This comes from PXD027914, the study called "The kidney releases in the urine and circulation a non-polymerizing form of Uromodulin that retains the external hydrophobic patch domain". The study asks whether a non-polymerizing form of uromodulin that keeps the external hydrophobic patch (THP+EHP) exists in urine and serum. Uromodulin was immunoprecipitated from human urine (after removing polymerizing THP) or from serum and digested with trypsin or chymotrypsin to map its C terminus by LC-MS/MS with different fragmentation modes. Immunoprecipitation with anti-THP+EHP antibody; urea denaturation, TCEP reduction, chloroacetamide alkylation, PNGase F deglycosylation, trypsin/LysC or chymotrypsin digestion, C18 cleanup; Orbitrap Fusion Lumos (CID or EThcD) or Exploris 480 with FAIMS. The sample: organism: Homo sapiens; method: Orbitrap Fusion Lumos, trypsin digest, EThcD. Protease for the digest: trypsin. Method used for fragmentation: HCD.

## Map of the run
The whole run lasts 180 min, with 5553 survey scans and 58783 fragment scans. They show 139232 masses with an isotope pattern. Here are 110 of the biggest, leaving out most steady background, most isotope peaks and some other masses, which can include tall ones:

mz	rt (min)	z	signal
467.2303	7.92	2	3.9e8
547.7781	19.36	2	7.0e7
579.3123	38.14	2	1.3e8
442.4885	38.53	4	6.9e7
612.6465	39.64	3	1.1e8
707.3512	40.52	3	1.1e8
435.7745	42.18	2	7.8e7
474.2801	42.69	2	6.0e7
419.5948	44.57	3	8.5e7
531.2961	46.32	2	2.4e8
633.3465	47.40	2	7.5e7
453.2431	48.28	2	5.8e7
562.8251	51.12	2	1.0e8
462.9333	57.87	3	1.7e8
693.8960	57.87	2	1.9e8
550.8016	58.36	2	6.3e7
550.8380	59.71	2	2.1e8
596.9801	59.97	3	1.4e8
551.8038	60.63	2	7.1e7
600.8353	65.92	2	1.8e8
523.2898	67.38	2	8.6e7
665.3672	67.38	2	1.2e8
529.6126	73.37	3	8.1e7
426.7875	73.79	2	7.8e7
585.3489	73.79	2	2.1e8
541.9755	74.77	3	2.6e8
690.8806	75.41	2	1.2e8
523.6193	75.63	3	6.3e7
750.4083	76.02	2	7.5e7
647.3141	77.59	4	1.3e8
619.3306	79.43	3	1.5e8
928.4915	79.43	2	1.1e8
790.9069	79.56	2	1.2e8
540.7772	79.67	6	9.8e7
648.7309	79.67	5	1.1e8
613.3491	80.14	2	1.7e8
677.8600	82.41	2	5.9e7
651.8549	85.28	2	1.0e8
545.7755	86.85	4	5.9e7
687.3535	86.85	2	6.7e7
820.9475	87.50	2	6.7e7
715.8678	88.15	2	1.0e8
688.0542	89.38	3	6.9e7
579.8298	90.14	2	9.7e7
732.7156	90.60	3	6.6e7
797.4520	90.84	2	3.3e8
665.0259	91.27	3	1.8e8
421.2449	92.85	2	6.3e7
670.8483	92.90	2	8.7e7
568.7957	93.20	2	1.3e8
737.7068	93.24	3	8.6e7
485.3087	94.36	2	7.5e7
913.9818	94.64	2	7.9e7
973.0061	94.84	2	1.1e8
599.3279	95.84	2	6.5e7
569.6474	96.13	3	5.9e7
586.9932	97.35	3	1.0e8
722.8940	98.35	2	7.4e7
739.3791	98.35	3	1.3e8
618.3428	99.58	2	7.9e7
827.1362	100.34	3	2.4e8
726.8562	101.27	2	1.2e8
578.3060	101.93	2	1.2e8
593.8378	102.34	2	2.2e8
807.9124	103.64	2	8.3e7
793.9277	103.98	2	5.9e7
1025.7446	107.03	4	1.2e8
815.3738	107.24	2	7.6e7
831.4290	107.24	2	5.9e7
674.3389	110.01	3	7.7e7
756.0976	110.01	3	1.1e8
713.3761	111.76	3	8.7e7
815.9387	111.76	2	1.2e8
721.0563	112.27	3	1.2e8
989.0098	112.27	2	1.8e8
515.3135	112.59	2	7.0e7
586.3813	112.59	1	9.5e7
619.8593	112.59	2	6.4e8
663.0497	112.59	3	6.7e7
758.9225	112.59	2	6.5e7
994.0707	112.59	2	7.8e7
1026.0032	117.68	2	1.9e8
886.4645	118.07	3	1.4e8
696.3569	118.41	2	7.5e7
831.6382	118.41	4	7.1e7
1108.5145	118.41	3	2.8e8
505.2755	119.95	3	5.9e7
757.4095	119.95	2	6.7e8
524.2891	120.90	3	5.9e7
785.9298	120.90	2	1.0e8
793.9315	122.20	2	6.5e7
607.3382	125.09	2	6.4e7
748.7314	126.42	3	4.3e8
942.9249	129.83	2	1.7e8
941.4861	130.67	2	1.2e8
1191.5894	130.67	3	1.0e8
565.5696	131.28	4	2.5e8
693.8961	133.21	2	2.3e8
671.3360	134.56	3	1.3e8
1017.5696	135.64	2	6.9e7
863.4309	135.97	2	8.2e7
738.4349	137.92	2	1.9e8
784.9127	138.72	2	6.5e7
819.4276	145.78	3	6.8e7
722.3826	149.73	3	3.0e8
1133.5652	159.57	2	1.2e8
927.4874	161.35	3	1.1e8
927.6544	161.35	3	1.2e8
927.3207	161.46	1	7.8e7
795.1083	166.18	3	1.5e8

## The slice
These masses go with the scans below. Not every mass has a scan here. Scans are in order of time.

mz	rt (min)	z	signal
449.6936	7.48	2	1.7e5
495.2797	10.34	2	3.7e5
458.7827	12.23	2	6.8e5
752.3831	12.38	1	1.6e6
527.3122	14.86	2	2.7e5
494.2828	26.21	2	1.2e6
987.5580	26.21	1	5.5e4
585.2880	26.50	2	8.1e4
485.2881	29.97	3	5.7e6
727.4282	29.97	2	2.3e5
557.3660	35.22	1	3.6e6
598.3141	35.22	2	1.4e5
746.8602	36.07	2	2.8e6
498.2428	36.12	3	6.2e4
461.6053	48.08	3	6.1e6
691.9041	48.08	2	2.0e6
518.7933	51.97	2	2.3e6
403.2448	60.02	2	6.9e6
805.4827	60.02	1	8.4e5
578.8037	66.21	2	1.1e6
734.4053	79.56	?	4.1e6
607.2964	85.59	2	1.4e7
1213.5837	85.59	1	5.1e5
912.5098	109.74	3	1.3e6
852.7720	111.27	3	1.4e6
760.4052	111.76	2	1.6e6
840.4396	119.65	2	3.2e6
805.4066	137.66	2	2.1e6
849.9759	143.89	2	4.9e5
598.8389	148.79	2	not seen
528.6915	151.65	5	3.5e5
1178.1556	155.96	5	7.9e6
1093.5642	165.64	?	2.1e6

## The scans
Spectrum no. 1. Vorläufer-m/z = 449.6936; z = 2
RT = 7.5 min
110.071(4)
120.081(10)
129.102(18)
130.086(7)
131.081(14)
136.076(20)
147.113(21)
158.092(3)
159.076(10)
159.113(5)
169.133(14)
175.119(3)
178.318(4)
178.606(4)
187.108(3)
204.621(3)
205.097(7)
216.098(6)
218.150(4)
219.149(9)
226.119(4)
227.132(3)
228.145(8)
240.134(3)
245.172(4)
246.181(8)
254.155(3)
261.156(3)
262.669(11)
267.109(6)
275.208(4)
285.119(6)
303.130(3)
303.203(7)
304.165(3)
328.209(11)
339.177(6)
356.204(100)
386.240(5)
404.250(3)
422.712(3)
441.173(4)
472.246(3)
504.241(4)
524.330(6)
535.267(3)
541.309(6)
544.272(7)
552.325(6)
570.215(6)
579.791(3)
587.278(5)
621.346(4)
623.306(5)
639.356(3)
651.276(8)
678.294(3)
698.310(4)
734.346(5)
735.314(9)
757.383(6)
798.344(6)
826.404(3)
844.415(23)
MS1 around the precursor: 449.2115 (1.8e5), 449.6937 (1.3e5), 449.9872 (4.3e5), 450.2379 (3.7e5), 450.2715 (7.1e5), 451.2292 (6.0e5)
Fragment annotation:
m/z 147.113: y1
m/z 218.150: y2
m/z 678.294: y6
m/z 735.314: y7
m/z 129.102: y1-18
m/z 130.086: y1-17
m/z 441.173: prec-17^2
m/z 136.076: imm(Y)
Peptide: YGTDDEAK [fairly high, 90%]

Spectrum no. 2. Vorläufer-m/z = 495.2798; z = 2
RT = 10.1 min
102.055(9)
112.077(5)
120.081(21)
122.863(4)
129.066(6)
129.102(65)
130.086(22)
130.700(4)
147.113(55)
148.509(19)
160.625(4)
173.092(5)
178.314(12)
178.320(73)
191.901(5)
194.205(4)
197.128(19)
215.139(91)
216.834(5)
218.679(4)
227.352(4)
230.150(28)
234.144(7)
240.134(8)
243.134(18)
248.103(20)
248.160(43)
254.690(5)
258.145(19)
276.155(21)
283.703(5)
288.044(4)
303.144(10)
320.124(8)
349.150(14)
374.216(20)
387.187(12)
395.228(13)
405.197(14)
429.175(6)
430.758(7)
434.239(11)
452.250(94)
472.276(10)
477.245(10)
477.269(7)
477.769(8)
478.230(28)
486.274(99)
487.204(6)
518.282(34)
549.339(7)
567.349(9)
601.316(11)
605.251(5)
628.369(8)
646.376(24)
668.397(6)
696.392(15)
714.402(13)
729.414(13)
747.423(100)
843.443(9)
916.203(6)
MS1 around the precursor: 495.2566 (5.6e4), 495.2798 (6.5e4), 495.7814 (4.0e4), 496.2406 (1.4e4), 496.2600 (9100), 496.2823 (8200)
Fragment annotation:
m/z 147.113: y1
m/z 276.155: y2
m/z 405.197: y3
m/z 518.282: y4
m/z 646.376: y5
m/z 747.423: y6
m/z 374.216: y6^2
m/z 430.758: y7^2
m/z 243.134: b2
m/z 472.276: b4
m/z 714.402: b6
m/z 843.443: b7
m/z 129.102: y1-18
m/z 130.086: y1-17
m/z 258.145: y2-18
m/z 387.187: y3-18
m/z 628.369: y5-18
m/z 729.414: y6-18
m/z 567.349: b5-18
m/z 696.392: b6-18
m/z 102.055: a1
m/z 215.139: a2
m/z 486.274: prec-18^2
m/z 230.150: int TK
Peptide: EITKLEEK [high, 99%]

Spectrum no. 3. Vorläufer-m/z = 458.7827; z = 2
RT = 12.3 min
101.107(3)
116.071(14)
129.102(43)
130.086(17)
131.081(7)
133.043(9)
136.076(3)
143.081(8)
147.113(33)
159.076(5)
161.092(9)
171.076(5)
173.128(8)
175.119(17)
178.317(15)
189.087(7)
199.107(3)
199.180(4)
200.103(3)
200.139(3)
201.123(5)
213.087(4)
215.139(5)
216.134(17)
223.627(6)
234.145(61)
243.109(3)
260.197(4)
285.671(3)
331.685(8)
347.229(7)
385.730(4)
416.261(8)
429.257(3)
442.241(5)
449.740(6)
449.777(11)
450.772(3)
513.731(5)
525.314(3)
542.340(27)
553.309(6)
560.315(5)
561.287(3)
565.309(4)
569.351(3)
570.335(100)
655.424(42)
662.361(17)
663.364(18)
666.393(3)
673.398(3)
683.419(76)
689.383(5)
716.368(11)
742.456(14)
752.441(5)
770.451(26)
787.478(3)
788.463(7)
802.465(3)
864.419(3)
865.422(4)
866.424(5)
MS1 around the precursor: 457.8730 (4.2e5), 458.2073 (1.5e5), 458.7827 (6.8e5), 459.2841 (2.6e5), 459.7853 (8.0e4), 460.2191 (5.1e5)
Fragment annotation:
m/z 147.113: y1
m/z 234.145: y2
m/z 347.229: y3
m/z 570.335: b5
m/z 285.671: b5^2
m/z 683.419: b6
m/z 770.451: b7
m/z 385.730: b7^2
m/z 129.102: y1-18
m/z 130.086: y1-17
m/z 216.134: y2-18
m/z 553.309: b5-17
m/z 666.393: b6-17
m/z 752.441: b7-18
m/z 542.340: a5
m/z 655.424: a6
m/z 742.456: a7
m/z 449.777: prec-18^2
m/z 173.128: int LS-28
m/z 201.123: int LS
m/z 101.107: imm(K)
Peptide: RVSNLLSK [fairly high, 90%]

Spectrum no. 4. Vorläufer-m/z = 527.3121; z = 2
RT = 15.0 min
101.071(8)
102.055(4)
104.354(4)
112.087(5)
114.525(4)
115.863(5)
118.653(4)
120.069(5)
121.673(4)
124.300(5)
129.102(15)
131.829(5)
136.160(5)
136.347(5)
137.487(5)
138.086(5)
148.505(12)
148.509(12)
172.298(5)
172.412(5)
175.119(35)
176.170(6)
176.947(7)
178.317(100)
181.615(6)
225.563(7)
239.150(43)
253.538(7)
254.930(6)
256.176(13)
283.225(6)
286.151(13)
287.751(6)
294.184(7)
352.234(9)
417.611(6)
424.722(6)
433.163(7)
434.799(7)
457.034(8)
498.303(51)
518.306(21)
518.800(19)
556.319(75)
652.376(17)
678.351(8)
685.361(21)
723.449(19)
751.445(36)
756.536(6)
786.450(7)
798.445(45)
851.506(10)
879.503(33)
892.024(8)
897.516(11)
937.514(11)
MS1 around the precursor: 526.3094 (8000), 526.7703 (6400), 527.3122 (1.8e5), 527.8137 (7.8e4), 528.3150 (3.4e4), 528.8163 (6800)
Fragment annotation:
m/z 175.119: y1
m/z 556.319: y5
m/z 685.361: y6
m/z 798.445: y7
m/z 256.176: b2
m/z 498.303: b4
m/z 652.376: b6
m/z 751.445: b7
m/z 879.503: b8
m/z 286.151: y2-17
m/z 937.514: y8-17
m/z 239.150: b2-17
m/z 352.234: b3-17
m/z 723.449: a7
m/z 851.506: a8
m/z 518.306: prec-18^2
m/z 518.800: prec-17^2
m/z 101.071: imm(Q)
m/z 102.055: imm(E)
m/z 112.087: imm(R-17)
Peptide: VRIEPGVQR [high, 99%]

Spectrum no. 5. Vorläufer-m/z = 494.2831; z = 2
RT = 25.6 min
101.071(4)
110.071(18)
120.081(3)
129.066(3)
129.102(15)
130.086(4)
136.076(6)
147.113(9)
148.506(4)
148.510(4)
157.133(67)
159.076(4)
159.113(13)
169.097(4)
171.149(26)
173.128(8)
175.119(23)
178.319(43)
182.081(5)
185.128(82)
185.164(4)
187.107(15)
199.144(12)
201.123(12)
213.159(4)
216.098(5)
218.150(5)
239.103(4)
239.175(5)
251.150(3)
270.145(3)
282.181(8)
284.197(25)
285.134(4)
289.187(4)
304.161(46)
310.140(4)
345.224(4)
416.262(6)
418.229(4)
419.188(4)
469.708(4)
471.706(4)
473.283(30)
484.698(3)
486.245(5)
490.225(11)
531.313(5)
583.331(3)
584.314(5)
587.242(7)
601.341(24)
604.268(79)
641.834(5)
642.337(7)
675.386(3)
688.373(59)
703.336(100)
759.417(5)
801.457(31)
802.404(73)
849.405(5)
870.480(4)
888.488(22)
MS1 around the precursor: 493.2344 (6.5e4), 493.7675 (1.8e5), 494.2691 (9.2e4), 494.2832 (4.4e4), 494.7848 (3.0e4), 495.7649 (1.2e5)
Fragment annotation:
m/z 175.119: y1
m/z 345.224: y3
m/z 416.262: y4
m/z 473.283: y5
m/z 601.341: y6
m/z 688.373: y7
m/z 801.457: y8
m/z 888.488: y9
m/z 187.107: b2
m/z 584.314: y6-17
m/z 870.480: y9-18
m/z 169.097: b2-18
m/z 282.181: b3-18
m/z 159.113: a2
m/z 101.071: imm(Q)
Peptide: VSLSQGAAVR [high, 99%]

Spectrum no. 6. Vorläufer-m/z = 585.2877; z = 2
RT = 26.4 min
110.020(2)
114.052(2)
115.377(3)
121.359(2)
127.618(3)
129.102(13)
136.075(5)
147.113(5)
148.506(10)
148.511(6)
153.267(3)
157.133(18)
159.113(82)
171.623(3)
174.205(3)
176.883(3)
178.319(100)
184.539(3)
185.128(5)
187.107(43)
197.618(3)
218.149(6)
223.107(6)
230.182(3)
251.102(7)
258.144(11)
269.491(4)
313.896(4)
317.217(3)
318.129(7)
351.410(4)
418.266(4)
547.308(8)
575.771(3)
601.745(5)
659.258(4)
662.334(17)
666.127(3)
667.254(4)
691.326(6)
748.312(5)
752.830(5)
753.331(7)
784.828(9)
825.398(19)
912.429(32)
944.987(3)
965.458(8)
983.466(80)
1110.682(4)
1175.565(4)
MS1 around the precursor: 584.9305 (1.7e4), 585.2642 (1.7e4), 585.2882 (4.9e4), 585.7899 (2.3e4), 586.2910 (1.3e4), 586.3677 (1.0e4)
Fragment annotation:
m/z 147.113: y1
m/z 218.149: y2
m/z 317.217: y3
m/z 418.266: y4
m/z 547.308: y5
m/z 662.334: y6
m/z 825.398: y7
m/z 912.429: y8
m/z 983.466: y9
m/z 187.107: b2
m/z 258.144: b3
m/z 129.102: y1-18
m/z 965.458: y9-18
m/z 159.113: a2
m/z 223.107: int SY-28
m/z 251.102: int SY
m/z 136.075: imm(Y)
Peptide: SVASYDETVAK [high, 99%]

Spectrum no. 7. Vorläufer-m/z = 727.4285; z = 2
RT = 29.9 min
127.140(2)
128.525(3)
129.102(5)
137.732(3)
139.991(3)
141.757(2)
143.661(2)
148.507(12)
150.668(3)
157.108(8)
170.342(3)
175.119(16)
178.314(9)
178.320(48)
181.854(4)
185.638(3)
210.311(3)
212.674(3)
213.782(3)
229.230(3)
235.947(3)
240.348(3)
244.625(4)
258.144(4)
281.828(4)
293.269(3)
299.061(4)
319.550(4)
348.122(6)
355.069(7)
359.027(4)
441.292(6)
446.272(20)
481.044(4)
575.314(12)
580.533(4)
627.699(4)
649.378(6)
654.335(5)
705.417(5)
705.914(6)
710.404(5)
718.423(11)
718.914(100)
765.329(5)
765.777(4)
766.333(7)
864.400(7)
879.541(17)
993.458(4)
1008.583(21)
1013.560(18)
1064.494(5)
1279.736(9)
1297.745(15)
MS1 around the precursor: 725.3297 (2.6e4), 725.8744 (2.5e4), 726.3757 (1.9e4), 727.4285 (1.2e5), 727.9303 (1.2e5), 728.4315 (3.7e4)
Fragment annotation:
m/z 175.119: y1
m/z 446.272: y4
m/z 575.314: y5
m/z 1013.560: y9
m/z 1297.745: y12
m/z 649.378: y12^2
m/z 441.292: b4
m/z 879.541: b8
m/z 1008.583: b9
m/z 1279.736: b12
m/z 157.108: y1-18
m/z 718.423: prec-18^2
m/z 718.914: prec-17^2
Peptide: RGVKPVLEEGLTR [fairly high, 90%]

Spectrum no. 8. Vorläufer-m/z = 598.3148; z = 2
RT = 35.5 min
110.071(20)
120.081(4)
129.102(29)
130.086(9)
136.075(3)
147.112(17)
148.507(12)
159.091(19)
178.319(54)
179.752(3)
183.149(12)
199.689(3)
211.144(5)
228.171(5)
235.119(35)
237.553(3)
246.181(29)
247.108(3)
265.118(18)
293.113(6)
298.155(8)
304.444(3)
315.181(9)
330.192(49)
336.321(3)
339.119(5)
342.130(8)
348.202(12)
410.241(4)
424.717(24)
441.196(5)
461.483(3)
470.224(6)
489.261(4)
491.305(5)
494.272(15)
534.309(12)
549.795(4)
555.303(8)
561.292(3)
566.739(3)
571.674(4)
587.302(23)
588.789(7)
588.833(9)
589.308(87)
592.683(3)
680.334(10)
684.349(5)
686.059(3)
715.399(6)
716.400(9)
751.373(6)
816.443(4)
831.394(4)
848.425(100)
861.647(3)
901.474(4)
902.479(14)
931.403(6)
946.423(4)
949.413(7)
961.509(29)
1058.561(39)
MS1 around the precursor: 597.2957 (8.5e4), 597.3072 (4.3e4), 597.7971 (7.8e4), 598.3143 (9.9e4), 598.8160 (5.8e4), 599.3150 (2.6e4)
Fragment annotation:
m/z 494.272: y4
m/z 680.334: y6
m/z 751.373: y7
m/z 848.425: y8
m/z 424.717: y8^2
m/z 961.509: y9
m/z 1058.561: y10
m/z 235.119: b2
m/z 348.202: b3
m/z 831.394: y8-17
m/z 330.192: b3-18
m/z 684.349: b7-18
m/z 589.308: prec-18^2
m/z 183.149: int PL-28
m/z 211.144: int PL
m/z 110.071: imm(H)
m/z 120.081: imm(F)
Peptide: HPLPAADTFAR [high, 99%]

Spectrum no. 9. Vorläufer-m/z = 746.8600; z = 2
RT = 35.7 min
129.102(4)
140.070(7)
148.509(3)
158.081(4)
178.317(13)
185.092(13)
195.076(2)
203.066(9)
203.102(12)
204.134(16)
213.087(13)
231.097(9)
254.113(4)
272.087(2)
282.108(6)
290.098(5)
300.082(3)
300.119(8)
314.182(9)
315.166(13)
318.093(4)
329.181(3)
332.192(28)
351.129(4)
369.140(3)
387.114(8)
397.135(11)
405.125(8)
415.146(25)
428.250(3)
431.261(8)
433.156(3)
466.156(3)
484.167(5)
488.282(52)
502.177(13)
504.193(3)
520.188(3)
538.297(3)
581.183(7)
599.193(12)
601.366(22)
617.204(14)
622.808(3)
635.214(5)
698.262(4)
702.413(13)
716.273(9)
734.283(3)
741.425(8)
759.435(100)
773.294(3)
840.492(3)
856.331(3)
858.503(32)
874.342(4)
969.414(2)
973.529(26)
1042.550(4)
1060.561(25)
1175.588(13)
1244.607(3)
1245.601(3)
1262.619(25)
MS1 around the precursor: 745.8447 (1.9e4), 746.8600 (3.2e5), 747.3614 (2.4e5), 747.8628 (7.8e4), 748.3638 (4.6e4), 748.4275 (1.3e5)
Fragment annotation:
m/z 204.134: y2
m/z 332.192: y3
m/z 431.261: y4
m/z 488.282: y5
m/z 601.366: y6
m/z 702.413: y7
m/z 759.435: y8
m/z 858.503: y9
m/z 973.529: y10
m/z 1060.561: y11
m/z 1175.588: y12
m/z 1262.619: y13
m/z 231.097: b2
m/z 433.156: b4
m/z 520.188: b5
m/z 635.214: b6
m/z 734.283: b7
m/z 129.102: y1-18
m/z 314.182: y3-18
m/z 315.166: y3-17
m/z 741.425: y8-18
m/z 840.492: y9-18
m/z 1042.550: y11-18
m/z 1244.607: y13-18
m/z 1245.601: y13-17
m/z 622.808: y13-18^2
m/z 213.087: b2-18
m/z 300.119: b3-18
m/z 415.146: b4-18
m/z 502.177: b5-18
m/z 617.204: b6-18
m/z 716.273: b7-18
m/z 773.294: b8-18
m/z 874.342: b9-18
m/z 203.102: a2
m/z 203.066: int SD
m/z 272.087: int SDS-18
m/z 290.098: int SDS
m/z 300.082: int DSD-18
m/z 318.093: int DSD
m/z 329.181: int GTIG
m/z 405.125: int SDSD
Peptide: ETSDSDVGTIGVQGK [high, 99%]

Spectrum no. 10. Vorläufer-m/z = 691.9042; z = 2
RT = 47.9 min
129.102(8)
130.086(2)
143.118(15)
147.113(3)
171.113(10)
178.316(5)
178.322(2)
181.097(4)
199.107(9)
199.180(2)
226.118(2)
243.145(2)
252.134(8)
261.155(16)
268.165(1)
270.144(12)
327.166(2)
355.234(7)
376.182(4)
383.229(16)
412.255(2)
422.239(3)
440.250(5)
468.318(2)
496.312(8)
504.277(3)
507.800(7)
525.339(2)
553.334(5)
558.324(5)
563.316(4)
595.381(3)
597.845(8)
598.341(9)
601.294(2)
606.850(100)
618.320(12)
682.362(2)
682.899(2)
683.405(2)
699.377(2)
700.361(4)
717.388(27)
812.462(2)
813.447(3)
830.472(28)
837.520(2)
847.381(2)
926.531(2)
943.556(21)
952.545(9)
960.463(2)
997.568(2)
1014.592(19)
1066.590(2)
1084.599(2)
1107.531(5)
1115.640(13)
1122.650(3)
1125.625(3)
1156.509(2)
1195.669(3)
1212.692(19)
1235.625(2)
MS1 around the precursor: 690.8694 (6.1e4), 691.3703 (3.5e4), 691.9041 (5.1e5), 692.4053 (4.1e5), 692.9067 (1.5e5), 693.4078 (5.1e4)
Fragment annotation:
m/z 147.113: y1
m/z 261.155: y2
m/z 376.182: y3
m/z 504.277: y4
m/z 618.320: y5
m/z 717.388: y6
m/z 830.472: y7
m/z 943.556: y8
m/z 1014.592: y9
m/z 507.800: y9^2
m/z 1115.640: y10
m/z 558.324: y10^2
m/z 1212.692: y11
m/z 606.850: y11^2
m/z 171.113: b2
m/z 268.165: b3
m/z 440.250: b5
m/z 553.334: b6
m/z 1122.650: b11
m/z 129.102: y1-18
m/z 130.086: y1-17
m/z 243.145: y2-18
m/z 601.294: y5-17
m/z 699.377: y6-18
m/z 700.361: y6-17
m/z 812.462: y7-18
m/z 813.447: y7-17
m/z 926.531: y8-17
m/z 997.568: y9-17
m/z 1195.669: y11-17
m/z 597.845: y11-18^2
m/z 598.341: y11-17^2
m/z 422.239: b5-18
m/z 143.118: a2
m/z 412.255: a5
m/z 525.339: a6
m/z 682.899: prec-18^2
m/z 181.097: int PT-18
m/z 199.107: int PT
m/z 252.134: int PTA-18
m/z 270.144: int PTA
m/z 383.229: int IPTA
m/z 496.312: int PTALI
m/z 595.381: int PTALIV
m/z 683.405: prec-18^2+i
Peptide: GIPTALIVNKDNK [high, 99%]

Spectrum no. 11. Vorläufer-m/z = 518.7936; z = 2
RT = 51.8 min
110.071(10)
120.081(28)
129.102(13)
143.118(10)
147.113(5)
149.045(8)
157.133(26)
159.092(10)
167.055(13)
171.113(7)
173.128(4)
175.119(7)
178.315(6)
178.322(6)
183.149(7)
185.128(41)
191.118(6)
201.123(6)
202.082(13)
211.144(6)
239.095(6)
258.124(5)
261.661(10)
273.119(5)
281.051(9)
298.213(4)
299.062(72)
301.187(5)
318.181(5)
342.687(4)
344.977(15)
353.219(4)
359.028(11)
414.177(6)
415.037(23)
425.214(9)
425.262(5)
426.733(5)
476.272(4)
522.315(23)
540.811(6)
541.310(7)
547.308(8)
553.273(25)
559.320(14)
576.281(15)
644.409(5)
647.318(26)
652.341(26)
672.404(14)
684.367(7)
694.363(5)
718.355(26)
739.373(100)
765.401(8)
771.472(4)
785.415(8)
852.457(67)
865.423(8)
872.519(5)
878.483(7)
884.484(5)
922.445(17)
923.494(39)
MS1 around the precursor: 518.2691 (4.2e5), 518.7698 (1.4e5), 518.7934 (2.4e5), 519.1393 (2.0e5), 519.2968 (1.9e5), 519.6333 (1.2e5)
Fragment annotation:
m/z 175.119: y1
m/z 425.214: y3
m/z 553.273: y4
m/z 652.341: y5
m/z 739.373: y6
m/z 852.457: y7
m/z 426.733: y7^2
m/z 923.494: y8
m/z 185.128: b2
m/z 298.213: b3
m/z 157.133: a2
Peptide: IAISVQSYR [high, 99%]
Likely interfering peptide: RSTLTIVTHALTDK (3+, m/z 519.30): y1 147.113, y4 476.272, y5 547.308, b5 559.320, b6 672.404, y6 684.367, b7 771.472, y7 785.415, b8 872.519, y8 884.484

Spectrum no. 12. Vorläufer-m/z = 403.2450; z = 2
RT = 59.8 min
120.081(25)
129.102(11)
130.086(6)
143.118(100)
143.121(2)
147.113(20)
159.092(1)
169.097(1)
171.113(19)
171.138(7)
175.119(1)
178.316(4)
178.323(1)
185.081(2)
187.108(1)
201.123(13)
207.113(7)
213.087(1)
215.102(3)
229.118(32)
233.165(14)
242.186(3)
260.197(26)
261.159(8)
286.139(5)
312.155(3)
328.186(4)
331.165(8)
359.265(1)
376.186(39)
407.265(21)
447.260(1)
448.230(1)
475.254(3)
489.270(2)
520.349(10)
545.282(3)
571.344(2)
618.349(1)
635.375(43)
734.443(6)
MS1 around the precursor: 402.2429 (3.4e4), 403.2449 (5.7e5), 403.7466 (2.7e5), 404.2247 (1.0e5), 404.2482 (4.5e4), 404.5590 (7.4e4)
Fragment annotation:
m/z 147.113: y1
m/z 260.197: y2
m/z 407.265: y3
m/z 520.349: y4
m/z 635.375: y5
m/z 734.443: y6
m/z 171.113: b2
m/z 286.139: b3
m/z 129.102: y1-18
m/z 130.086: y1-17
m/z 242.186: y2-18
m/z 618.349: y5-17
m/z 143.118: a2
m/z 187.108: int VD-28
m/z 201.123: int DI-28
m/z 215.102: int VD
m/z 229.118: int DI
m/z 233.165: int IF-28
m/z 261.159: int IF
m/z 328.186: int VDI
m/z 376.186: int DIF
m/z 475.254: int VDIF
m/z 489.270: int DIFI
m/z 120.081: imm(F)
Peptide: AVDIFIK [high, 99%]

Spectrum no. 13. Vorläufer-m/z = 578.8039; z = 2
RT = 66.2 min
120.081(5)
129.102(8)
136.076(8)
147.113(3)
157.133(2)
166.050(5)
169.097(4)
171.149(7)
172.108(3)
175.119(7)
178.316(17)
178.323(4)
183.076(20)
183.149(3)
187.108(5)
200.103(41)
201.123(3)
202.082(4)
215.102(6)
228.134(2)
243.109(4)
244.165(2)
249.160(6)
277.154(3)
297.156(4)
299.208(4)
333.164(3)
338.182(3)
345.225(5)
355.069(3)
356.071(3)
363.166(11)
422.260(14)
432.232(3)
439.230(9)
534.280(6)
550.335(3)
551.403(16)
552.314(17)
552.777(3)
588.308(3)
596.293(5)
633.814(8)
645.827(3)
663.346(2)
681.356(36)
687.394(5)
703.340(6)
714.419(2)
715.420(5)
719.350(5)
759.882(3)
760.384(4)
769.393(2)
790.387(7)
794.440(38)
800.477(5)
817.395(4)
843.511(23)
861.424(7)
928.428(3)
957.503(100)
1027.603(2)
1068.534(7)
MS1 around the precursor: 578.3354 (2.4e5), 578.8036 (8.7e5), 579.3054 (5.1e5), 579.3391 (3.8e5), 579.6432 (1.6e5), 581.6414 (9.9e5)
Fragment annotation:
m/z 175.119: y1
m/z 338.182: y2
m/z 439.230: y3
m/z 552.314: y4
m/z 681.356: y5
m/z 794.440: y6
m/z 957.503: y7
m/z 200.103: b2
m/z 363.166: b3
m/z 663.346: y5-18
m/z 1068.534: y8-17
m/z 534.280: y8-18^2
m/z 183.076: b2-17
m/z 172.108: a2
m/z 249.160: int YL-28
m/z 277.154: int YL
m/z 136.076: imm(Y)
Peptide: AQYLELTYR [high, 99%]

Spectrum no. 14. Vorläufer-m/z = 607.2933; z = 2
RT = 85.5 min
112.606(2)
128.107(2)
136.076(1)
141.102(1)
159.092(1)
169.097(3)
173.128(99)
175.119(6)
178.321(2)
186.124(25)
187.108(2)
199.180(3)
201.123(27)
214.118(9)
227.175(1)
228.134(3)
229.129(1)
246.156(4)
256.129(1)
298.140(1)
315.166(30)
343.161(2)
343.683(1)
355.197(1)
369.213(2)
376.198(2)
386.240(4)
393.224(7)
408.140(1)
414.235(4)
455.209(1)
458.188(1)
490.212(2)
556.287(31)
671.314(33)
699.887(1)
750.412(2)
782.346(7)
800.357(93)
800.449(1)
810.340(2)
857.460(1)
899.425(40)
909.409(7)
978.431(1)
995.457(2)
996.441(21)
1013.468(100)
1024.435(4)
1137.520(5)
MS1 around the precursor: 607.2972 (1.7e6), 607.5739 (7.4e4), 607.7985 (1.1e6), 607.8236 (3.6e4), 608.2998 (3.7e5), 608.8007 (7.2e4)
Fragment annotation:
m/z 175.119: y1
m/z 246.156: y2
m/z 393.224: y3
m/z 556.287: y4
m/z 671.314: y5
m/z 800.357: y6
m/z 899.425: y7
m/z 1013.468: y8
m/z 201.123: b2
m/z 315.166: b3
m/z 414.235: b4
m/z 229.129: y2-17
m/z 376.198: y3-17
m/z 782.346: y6-18
m/z 995.457: y8-18
m/z 996.441: y8-17
m/z 298.140: b3-17
m/z 173.128: a2
m/z 386.240: a4
m/z 186.124: int NV-28
m/z 214.118: int NV
m/z 228.134: int IN
m/z 343.161: int NVE
m/z 408.140: int EDY
m/z 458.188: int NVED
m/z 136.076: imm(Y)
Peptide: SINVEDYFAR [fairly high, 90%]

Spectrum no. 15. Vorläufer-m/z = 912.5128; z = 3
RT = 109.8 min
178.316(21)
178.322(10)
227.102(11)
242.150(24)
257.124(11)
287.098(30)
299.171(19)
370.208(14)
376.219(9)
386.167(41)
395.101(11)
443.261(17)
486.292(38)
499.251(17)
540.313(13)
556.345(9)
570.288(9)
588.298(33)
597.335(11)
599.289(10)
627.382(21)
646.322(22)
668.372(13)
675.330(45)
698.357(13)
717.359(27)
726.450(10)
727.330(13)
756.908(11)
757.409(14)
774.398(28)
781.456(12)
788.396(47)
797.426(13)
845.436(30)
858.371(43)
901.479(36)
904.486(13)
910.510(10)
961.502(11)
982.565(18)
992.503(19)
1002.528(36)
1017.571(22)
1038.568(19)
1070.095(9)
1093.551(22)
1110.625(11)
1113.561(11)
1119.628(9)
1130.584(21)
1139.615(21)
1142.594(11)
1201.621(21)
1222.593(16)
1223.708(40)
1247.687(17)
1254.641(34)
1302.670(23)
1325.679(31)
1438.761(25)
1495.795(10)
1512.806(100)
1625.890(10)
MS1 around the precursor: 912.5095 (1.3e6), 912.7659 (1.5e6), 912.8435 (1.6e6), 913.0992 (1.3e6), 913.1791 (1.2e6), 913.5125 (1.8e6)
Fragment annotation:
m/z 486.292: y4
m/z 646.322: y5
m/z 717.359: y6
m/z 788.396: y7
m/z 901.479: y8
m/z 1002.528: y9
m/z 1130.584: y10
m/z 1201.621: y11
m/z 1302.670: y12
m/z 1512.806: y14
m/z 756.908: y14^2
m/z 1625.890: y15
m/z 1070.095: y20^2
m/z 1119.628: y21^2
m/z 1247.687: y24^2
m/z 242.150: b2
m/z 299.171: b3
m/z 370.208: b4
m/z 597.335: b6
m/z 668.372: b7
m/z 781.456: b8
m/z 1110.625: b11
m/z 1223.708: b12
m/z 1113.561: y10-17
m/z 227.102: int PE
m/z 257.124: int QGA
m/z 443.261: int ISNK
m/z 757.409: y14^2+i
Peptide: LQGAQVAISNKIPLTAQTLAAC[Carbamidomethyl]PELK [high, 99%]

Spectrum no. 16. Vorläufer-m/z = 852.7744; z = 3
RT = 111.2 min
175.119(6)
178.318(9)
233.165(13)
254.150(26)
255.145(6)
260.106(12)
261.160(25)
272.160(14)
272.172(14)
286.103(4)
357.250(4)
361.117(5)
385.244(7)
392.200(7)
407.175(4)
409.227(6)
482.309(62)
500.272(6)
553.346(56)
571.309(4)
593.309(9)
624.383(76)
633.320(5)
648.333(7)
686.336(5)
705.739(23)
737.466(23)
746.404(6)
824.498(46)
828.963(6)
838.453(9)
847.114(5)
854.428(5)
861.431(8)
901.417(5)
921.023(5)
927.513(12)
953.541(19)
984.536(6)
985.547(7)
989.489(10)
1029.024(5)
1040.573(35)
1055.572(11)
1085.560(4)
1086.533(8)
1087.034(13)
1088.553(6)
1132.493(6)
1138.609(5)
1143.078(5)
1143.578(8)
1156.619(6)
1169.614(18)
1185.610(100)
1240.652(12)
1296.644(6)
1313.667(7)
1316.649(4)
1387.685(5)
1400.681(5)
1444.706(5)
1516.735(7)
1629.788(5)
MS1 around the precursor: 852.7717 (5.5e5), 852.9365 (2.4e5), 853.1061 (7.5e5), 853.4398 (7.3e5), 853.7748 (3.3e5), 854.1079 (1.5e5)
Fragment annotation:
m/z 175.119: y1
m/z 272.172: y2
m/z 482.309: y4
m/z 553.346: y5
m/z 624.383: y6
m/z 737.466: y7
m/z 824.498: y8
m/z 953.541: y9
m/z 1040.573: y10
m/z 1169.614: y11
m/z 1240.652: y12
m/z 1400.681: y13
m/z 1629.788: y16
m/z 1029.024: y20^2
m/z 272.160: b3
m/z 385.244: b4
m/z 500.272: b5
m/z 571.309: b6
m/z 686.336: b7
m/z 927.513: b9
m/z 984.536: b10
m/z 1055.572: b11
m/z 1156.619: b12
m/z 1316.649: b13
m/z 1387.685: b14
m/z 1516.735: b15
m/z 1086.533: b22^2
m/z 1143.078: b23^2
m/z 255.145: y2-17
m/z 254.150: b3-18
m/z 1138.609: b12-18
m/z 901.417: b18-18^2
m/z 357.250: a4
m/z 361.117: int C[Carbamidomethyl]AE
m/z 985.547: b10+i
m/z 1087.034: b22^2+i
m/z 1143.578: b23^2+i
Peptide: ASLLDADKLGATC[Carbamidomethyl]AESESLAAPLPR [high, 99%]
Likely interfering peptide: LFMQPVQDLTIEDR (2+, m/z 852.94): b2 261.160, b3 392.200, y5 633.320, y6 746.404, y7 861.431, y8 989.489, y9 1088.553, y10 1185.610, y11 1313.667, y12 1444.706

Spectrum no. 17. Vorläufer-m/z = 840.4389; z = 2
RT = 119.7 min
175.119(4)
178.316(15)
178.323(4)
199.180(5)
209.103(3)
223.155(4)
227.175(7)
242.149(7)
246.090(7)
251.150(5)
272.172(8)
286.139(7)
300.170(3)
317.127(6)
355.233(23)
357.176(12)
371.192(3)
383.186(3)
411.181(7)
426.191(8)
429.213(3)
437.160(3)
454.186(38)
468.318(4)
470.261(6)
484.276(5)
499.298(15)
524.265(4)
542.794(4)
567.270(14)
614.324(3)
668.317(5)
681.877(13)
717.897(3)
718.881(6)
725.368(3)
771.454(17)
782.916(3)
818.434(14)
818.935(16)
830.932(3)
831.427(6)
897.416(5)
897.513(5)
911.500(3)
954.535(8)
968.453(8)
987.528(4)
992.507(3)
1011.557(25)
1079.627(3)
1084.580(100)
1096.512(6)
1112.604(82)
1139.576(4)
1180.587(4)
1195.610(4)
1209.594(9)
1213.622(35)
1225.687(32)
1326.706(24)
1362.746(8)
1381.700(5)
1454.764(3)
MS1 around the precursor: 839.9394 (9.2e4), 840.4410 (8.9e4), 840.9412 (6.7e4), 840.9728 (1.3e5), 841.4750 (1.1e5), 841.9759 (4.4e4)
Fragment annotation: no ion series assigned
Peptide: none found
Several fragments fit a peptide of similar m/z: LLQIEPSEPC[Carbamidomethyl]LLIR (2+, m/z 840.97): y1 175.119, b2 227.175, b3 355.233, b4 468.318, y6 771.454, y8 987.528, y9 1084.580, y10 1213.622, y11 1326.706, y12 1454.764

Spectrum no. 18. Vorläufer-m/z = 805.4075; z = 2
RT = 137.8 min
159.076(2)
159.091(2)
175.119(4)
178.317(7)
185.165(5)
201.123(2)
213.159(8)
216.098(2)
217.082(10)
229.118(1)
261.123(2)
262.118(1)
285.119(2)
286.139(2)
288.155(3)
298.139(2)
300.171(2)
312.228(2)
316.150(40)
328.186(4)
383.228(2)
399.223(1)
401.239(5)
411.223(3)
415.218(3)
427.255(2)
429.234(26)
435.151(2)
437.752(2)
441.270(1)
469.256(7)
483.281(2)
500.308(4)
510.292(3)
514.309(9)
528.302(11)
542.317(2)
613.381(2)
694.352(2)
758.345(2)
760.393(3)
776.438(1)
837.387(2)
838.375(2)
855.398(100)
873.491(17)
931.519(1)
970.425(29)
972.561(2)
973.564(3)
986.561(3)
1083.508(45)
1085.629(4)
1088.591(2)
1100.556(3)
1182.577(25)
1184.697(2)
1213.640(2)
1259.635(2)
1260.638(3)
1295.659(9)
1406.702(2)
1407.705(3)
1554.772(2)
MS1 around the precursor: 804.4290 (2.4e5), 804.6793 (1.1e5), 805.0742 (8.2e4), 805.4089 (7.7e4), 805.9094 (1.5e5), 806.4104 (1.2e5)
Fragment annotation: no ion series assigned
Peptide: not identified
Several fragments fit a peptide of similar m/z: TDVLVLDPSSDFFR (2+, m/z 805.91): y1 175.119, b2 217.082, b3 316.150, b4 429.234, y3 469.256, b5 528.302, y6 758.345, y7 855.398, y8 970.425, y9 1083.508, y10 1182.577, y11 1295.659

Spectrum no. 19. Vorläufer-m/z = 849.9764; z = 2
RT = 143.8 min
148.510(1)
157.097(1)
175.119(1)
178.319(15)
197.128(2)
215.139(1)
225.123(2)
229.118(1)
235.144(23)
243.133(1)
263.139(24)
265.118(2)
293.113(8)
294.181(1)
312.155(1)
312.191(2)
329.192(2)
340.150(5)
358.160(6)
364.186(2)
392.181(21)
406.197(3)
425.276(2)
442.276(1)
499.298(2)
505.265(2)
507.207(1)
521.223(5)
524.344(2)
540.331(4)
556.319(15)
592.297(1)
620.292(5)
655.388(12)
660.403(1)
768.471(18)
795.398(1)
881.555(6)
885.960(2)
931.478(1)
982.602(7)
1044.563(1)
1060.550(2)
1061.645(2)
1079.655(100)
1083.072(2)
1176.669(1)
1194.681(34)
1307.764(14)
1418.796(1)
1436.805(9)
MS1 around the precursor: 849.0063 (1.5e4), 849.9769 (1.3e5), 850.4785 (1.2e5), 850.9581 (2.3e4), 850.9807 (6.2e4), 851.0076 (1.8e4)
Fragment annotation:
m/z 175.119: y1
m/z 329.192: y3
m/z 442.276: y4
m/z 499.298: y5
m/z 556.319: y6
m/z 655.388: y7
m/z 768.471: y8
m/z 881.555: y9
m/z 982.602: y10
m/z 1079.655: y11
m/z 540.331: y11^2
m/z 1194.681: y12
m/z 1307.764: y13
m/z 1436.805: y14
m/z 263.139: b2
m/z 392.181: b3
m/z 505.265: b4
m/z 620.292: b5
m/z 931.478: b8
m/z 1044.563: b9
m/z 1061.645: y11-18
m/z 1176.669: y12-18
m/z 1418.796: y14-18
m/z 235.144: a2
m/z 364.186: a3
m/z 592.297: a5
m/z 157.097: int VG
m/z 197.128: int TL-18
m/z 215.139: int TL
m/z 225.123: int EL-18
m/z 229.118: int LD
m/z 243.133: int EL
m/z 265.118: int YE-28
m/z 293.113: int YE
m/z 294.181: int PTL-18
m/z 312.191: int PTL
m/z 340.150: int ELD-18
m/z 358.160: int ELD
m/z 406.197: int YEL
m/z 425.276: int PTLL
m/z 521.223: int YELD
m/z 524.344: int PTLLV
Peptide: VYELDPTLLVGGLGPR [high, 99%]

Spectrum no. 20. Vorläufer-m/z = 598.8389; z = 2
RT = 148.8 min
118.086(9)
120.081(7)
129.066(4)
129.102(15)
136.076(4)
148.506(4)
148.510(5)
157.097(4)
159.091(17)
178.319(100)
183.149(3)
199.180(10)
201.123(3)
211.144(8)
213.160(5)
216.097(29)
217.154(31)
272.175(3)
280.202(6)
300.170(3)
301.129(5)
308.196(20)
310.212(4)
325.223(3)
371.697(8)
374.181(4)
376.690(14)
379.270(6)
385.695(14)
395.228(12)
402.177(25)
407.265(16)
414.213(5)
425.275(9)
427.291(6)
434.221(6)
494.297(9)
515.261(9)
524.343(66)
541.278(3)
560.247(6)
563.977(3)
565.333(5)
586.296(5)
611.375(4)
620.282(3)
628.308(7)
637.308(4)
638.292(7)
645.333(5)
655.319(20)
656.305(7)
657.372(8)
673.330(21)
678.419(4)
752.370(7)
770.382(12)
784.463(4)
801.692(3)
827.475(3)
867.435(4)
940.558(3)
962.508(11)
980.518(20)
Fragment annotation:
m/z 118.086: y1
m/z 217.154: y2
m/z 427.291: y4
m/z 524.343: y5
m/z 611.375: y6
m/z 216.097: b2
m/z 402.177: b3
m/z 515.261: b4
m/z 586.296: b5
m/z 673.330: b6
m/z 770.382: b7
m/z 867.435: b8
m/z 980.518: b9
m/z 655.319: b6-18
m/z 656.305: b6-17
m/z 752.370: b7-18
m/z 962.508: b9-18
m/z 374.181: a3
m/z 645.333: a6
m/z 183.149: int PL-28
m/z 211.144: int PL
m/z 213.160: int LV
m/z 272.175: int WL-28
m/z 300.170: int WL
m/z 301.129: int NW
m/z 308.196: int PPL
m/z 310.212: int PLV
m/z 395.228: int SPPL
m/z 407.265: int PPLV
m/z 414.213: int NWL
m/z 159.091: imm(W)
Peptide: TNWLASPPLVV [high, 99%]

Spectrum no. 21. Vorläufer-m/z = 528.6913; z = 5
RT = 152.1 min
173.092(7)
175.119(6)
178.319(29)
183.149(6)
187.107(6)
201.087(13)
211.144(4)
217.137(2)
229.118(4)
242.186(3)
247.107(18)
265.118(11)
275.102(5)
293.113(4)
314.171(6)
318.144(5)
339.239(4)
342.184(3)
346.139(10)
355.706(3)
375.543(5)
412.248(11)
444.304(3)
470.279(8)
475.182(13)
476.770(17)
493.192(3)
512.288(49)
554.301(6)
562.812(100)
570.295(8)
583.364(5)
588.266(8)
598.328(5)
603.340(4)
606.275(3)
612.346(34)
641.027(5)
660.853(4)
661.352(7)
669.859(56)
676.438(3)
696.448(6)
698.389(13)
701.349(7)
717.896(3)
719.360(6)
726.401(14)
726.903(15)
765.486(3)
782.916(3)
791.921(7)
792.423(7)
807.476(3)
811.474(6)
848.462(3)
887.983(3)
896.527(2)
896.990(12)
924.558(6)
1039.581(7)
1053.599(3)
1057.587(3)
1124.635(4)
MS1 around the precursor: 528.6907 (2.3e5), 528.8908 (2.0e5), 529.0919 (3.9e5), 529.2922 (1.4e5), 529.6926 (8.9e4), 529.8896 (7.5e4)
Fragment annotation: no ion series assigned
Peptide: no reliable match

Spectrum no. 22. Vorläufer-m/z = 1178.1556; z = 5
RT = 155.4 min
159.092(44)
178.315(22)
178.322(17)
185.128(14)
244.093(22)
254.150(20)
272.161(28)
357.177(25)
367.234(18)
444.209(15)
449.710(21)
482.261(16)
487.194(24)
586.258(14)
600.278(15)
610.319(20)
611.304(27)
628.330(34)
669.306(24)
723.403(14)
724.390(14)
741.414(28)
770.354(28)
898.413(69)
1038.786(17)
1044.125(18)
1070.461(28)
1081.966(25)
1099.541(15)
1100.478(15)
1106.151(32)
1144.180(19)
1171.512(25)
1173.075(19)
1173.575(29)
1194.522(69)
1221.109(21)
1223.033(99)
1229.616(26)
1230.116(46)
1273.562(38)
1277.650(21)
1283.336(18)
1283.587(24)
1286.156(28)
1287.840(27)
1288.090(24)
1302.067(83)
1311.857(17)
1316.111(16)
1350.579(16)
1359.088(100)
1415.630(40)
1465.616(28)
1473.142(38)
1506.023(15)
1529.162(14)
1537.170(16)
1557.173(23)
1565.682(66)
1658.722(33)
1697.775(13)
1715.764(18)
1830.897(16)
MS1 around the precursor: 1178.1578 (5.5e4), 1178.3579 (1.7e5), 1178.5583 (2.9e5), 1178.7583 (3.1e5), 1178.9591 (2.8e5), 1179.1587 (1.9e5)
Fragment annotation: no ion series assigned
Peptide: unknown

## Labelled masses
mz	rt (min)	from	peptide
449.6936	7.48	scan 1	YGTDDEAK
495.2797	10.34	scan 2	EITKLEEK
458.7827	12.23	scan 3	RVSNLLSK
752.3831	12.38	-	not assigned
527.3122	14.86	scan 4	VRIEPGVQR
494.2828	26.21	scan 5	VSLSQGAAVR
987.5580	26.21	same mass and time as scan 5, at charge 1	VSLSQGAAVR
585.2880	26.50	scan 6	SVASYDETVAK
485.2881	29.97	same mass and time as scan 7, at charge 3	RGVKPVLEEGLTR
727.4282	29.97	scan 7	RGVKPVLEEGLTR
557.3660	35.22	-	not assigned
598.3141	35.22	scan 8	HPLPAADTFAR
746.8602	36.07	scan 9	ETSDSDVGTIGVQGK
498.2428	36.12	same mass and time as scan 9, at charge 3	ETSDSDVGTIGVQGK
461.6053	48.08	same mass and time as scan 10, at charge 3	GIPTALIVNKDNK
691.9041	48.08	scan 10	GIPTALIVNKDNK
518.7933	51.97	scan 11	IAISVQSYR
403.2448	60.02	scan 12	AVDIFIK
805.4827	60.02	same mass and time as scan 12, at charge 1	AVDIFIK
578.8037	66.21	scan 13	AQYLELTYR
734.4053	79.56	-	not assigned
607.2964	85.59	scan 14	SINVEDYFAR
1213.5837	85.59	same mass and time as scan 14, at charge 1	SINVEDYFAR
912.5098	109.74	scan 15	LQGAQVAISNKIPLTAQTLAAC[Carbamidomethyl]PELK
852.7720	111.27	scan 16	ASLLDADKLGATC[Carbamidomethyl]AESESLAAPLPR
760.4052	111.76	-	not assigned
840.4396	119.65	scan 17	not assigned
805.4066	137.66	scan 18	not assigned
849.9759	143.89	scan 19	VYELDPTLLVGGLGPR
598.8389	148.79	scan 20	TNWLASPPLVV
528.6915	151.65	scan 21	not assigned
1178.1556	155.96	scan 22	not assigned
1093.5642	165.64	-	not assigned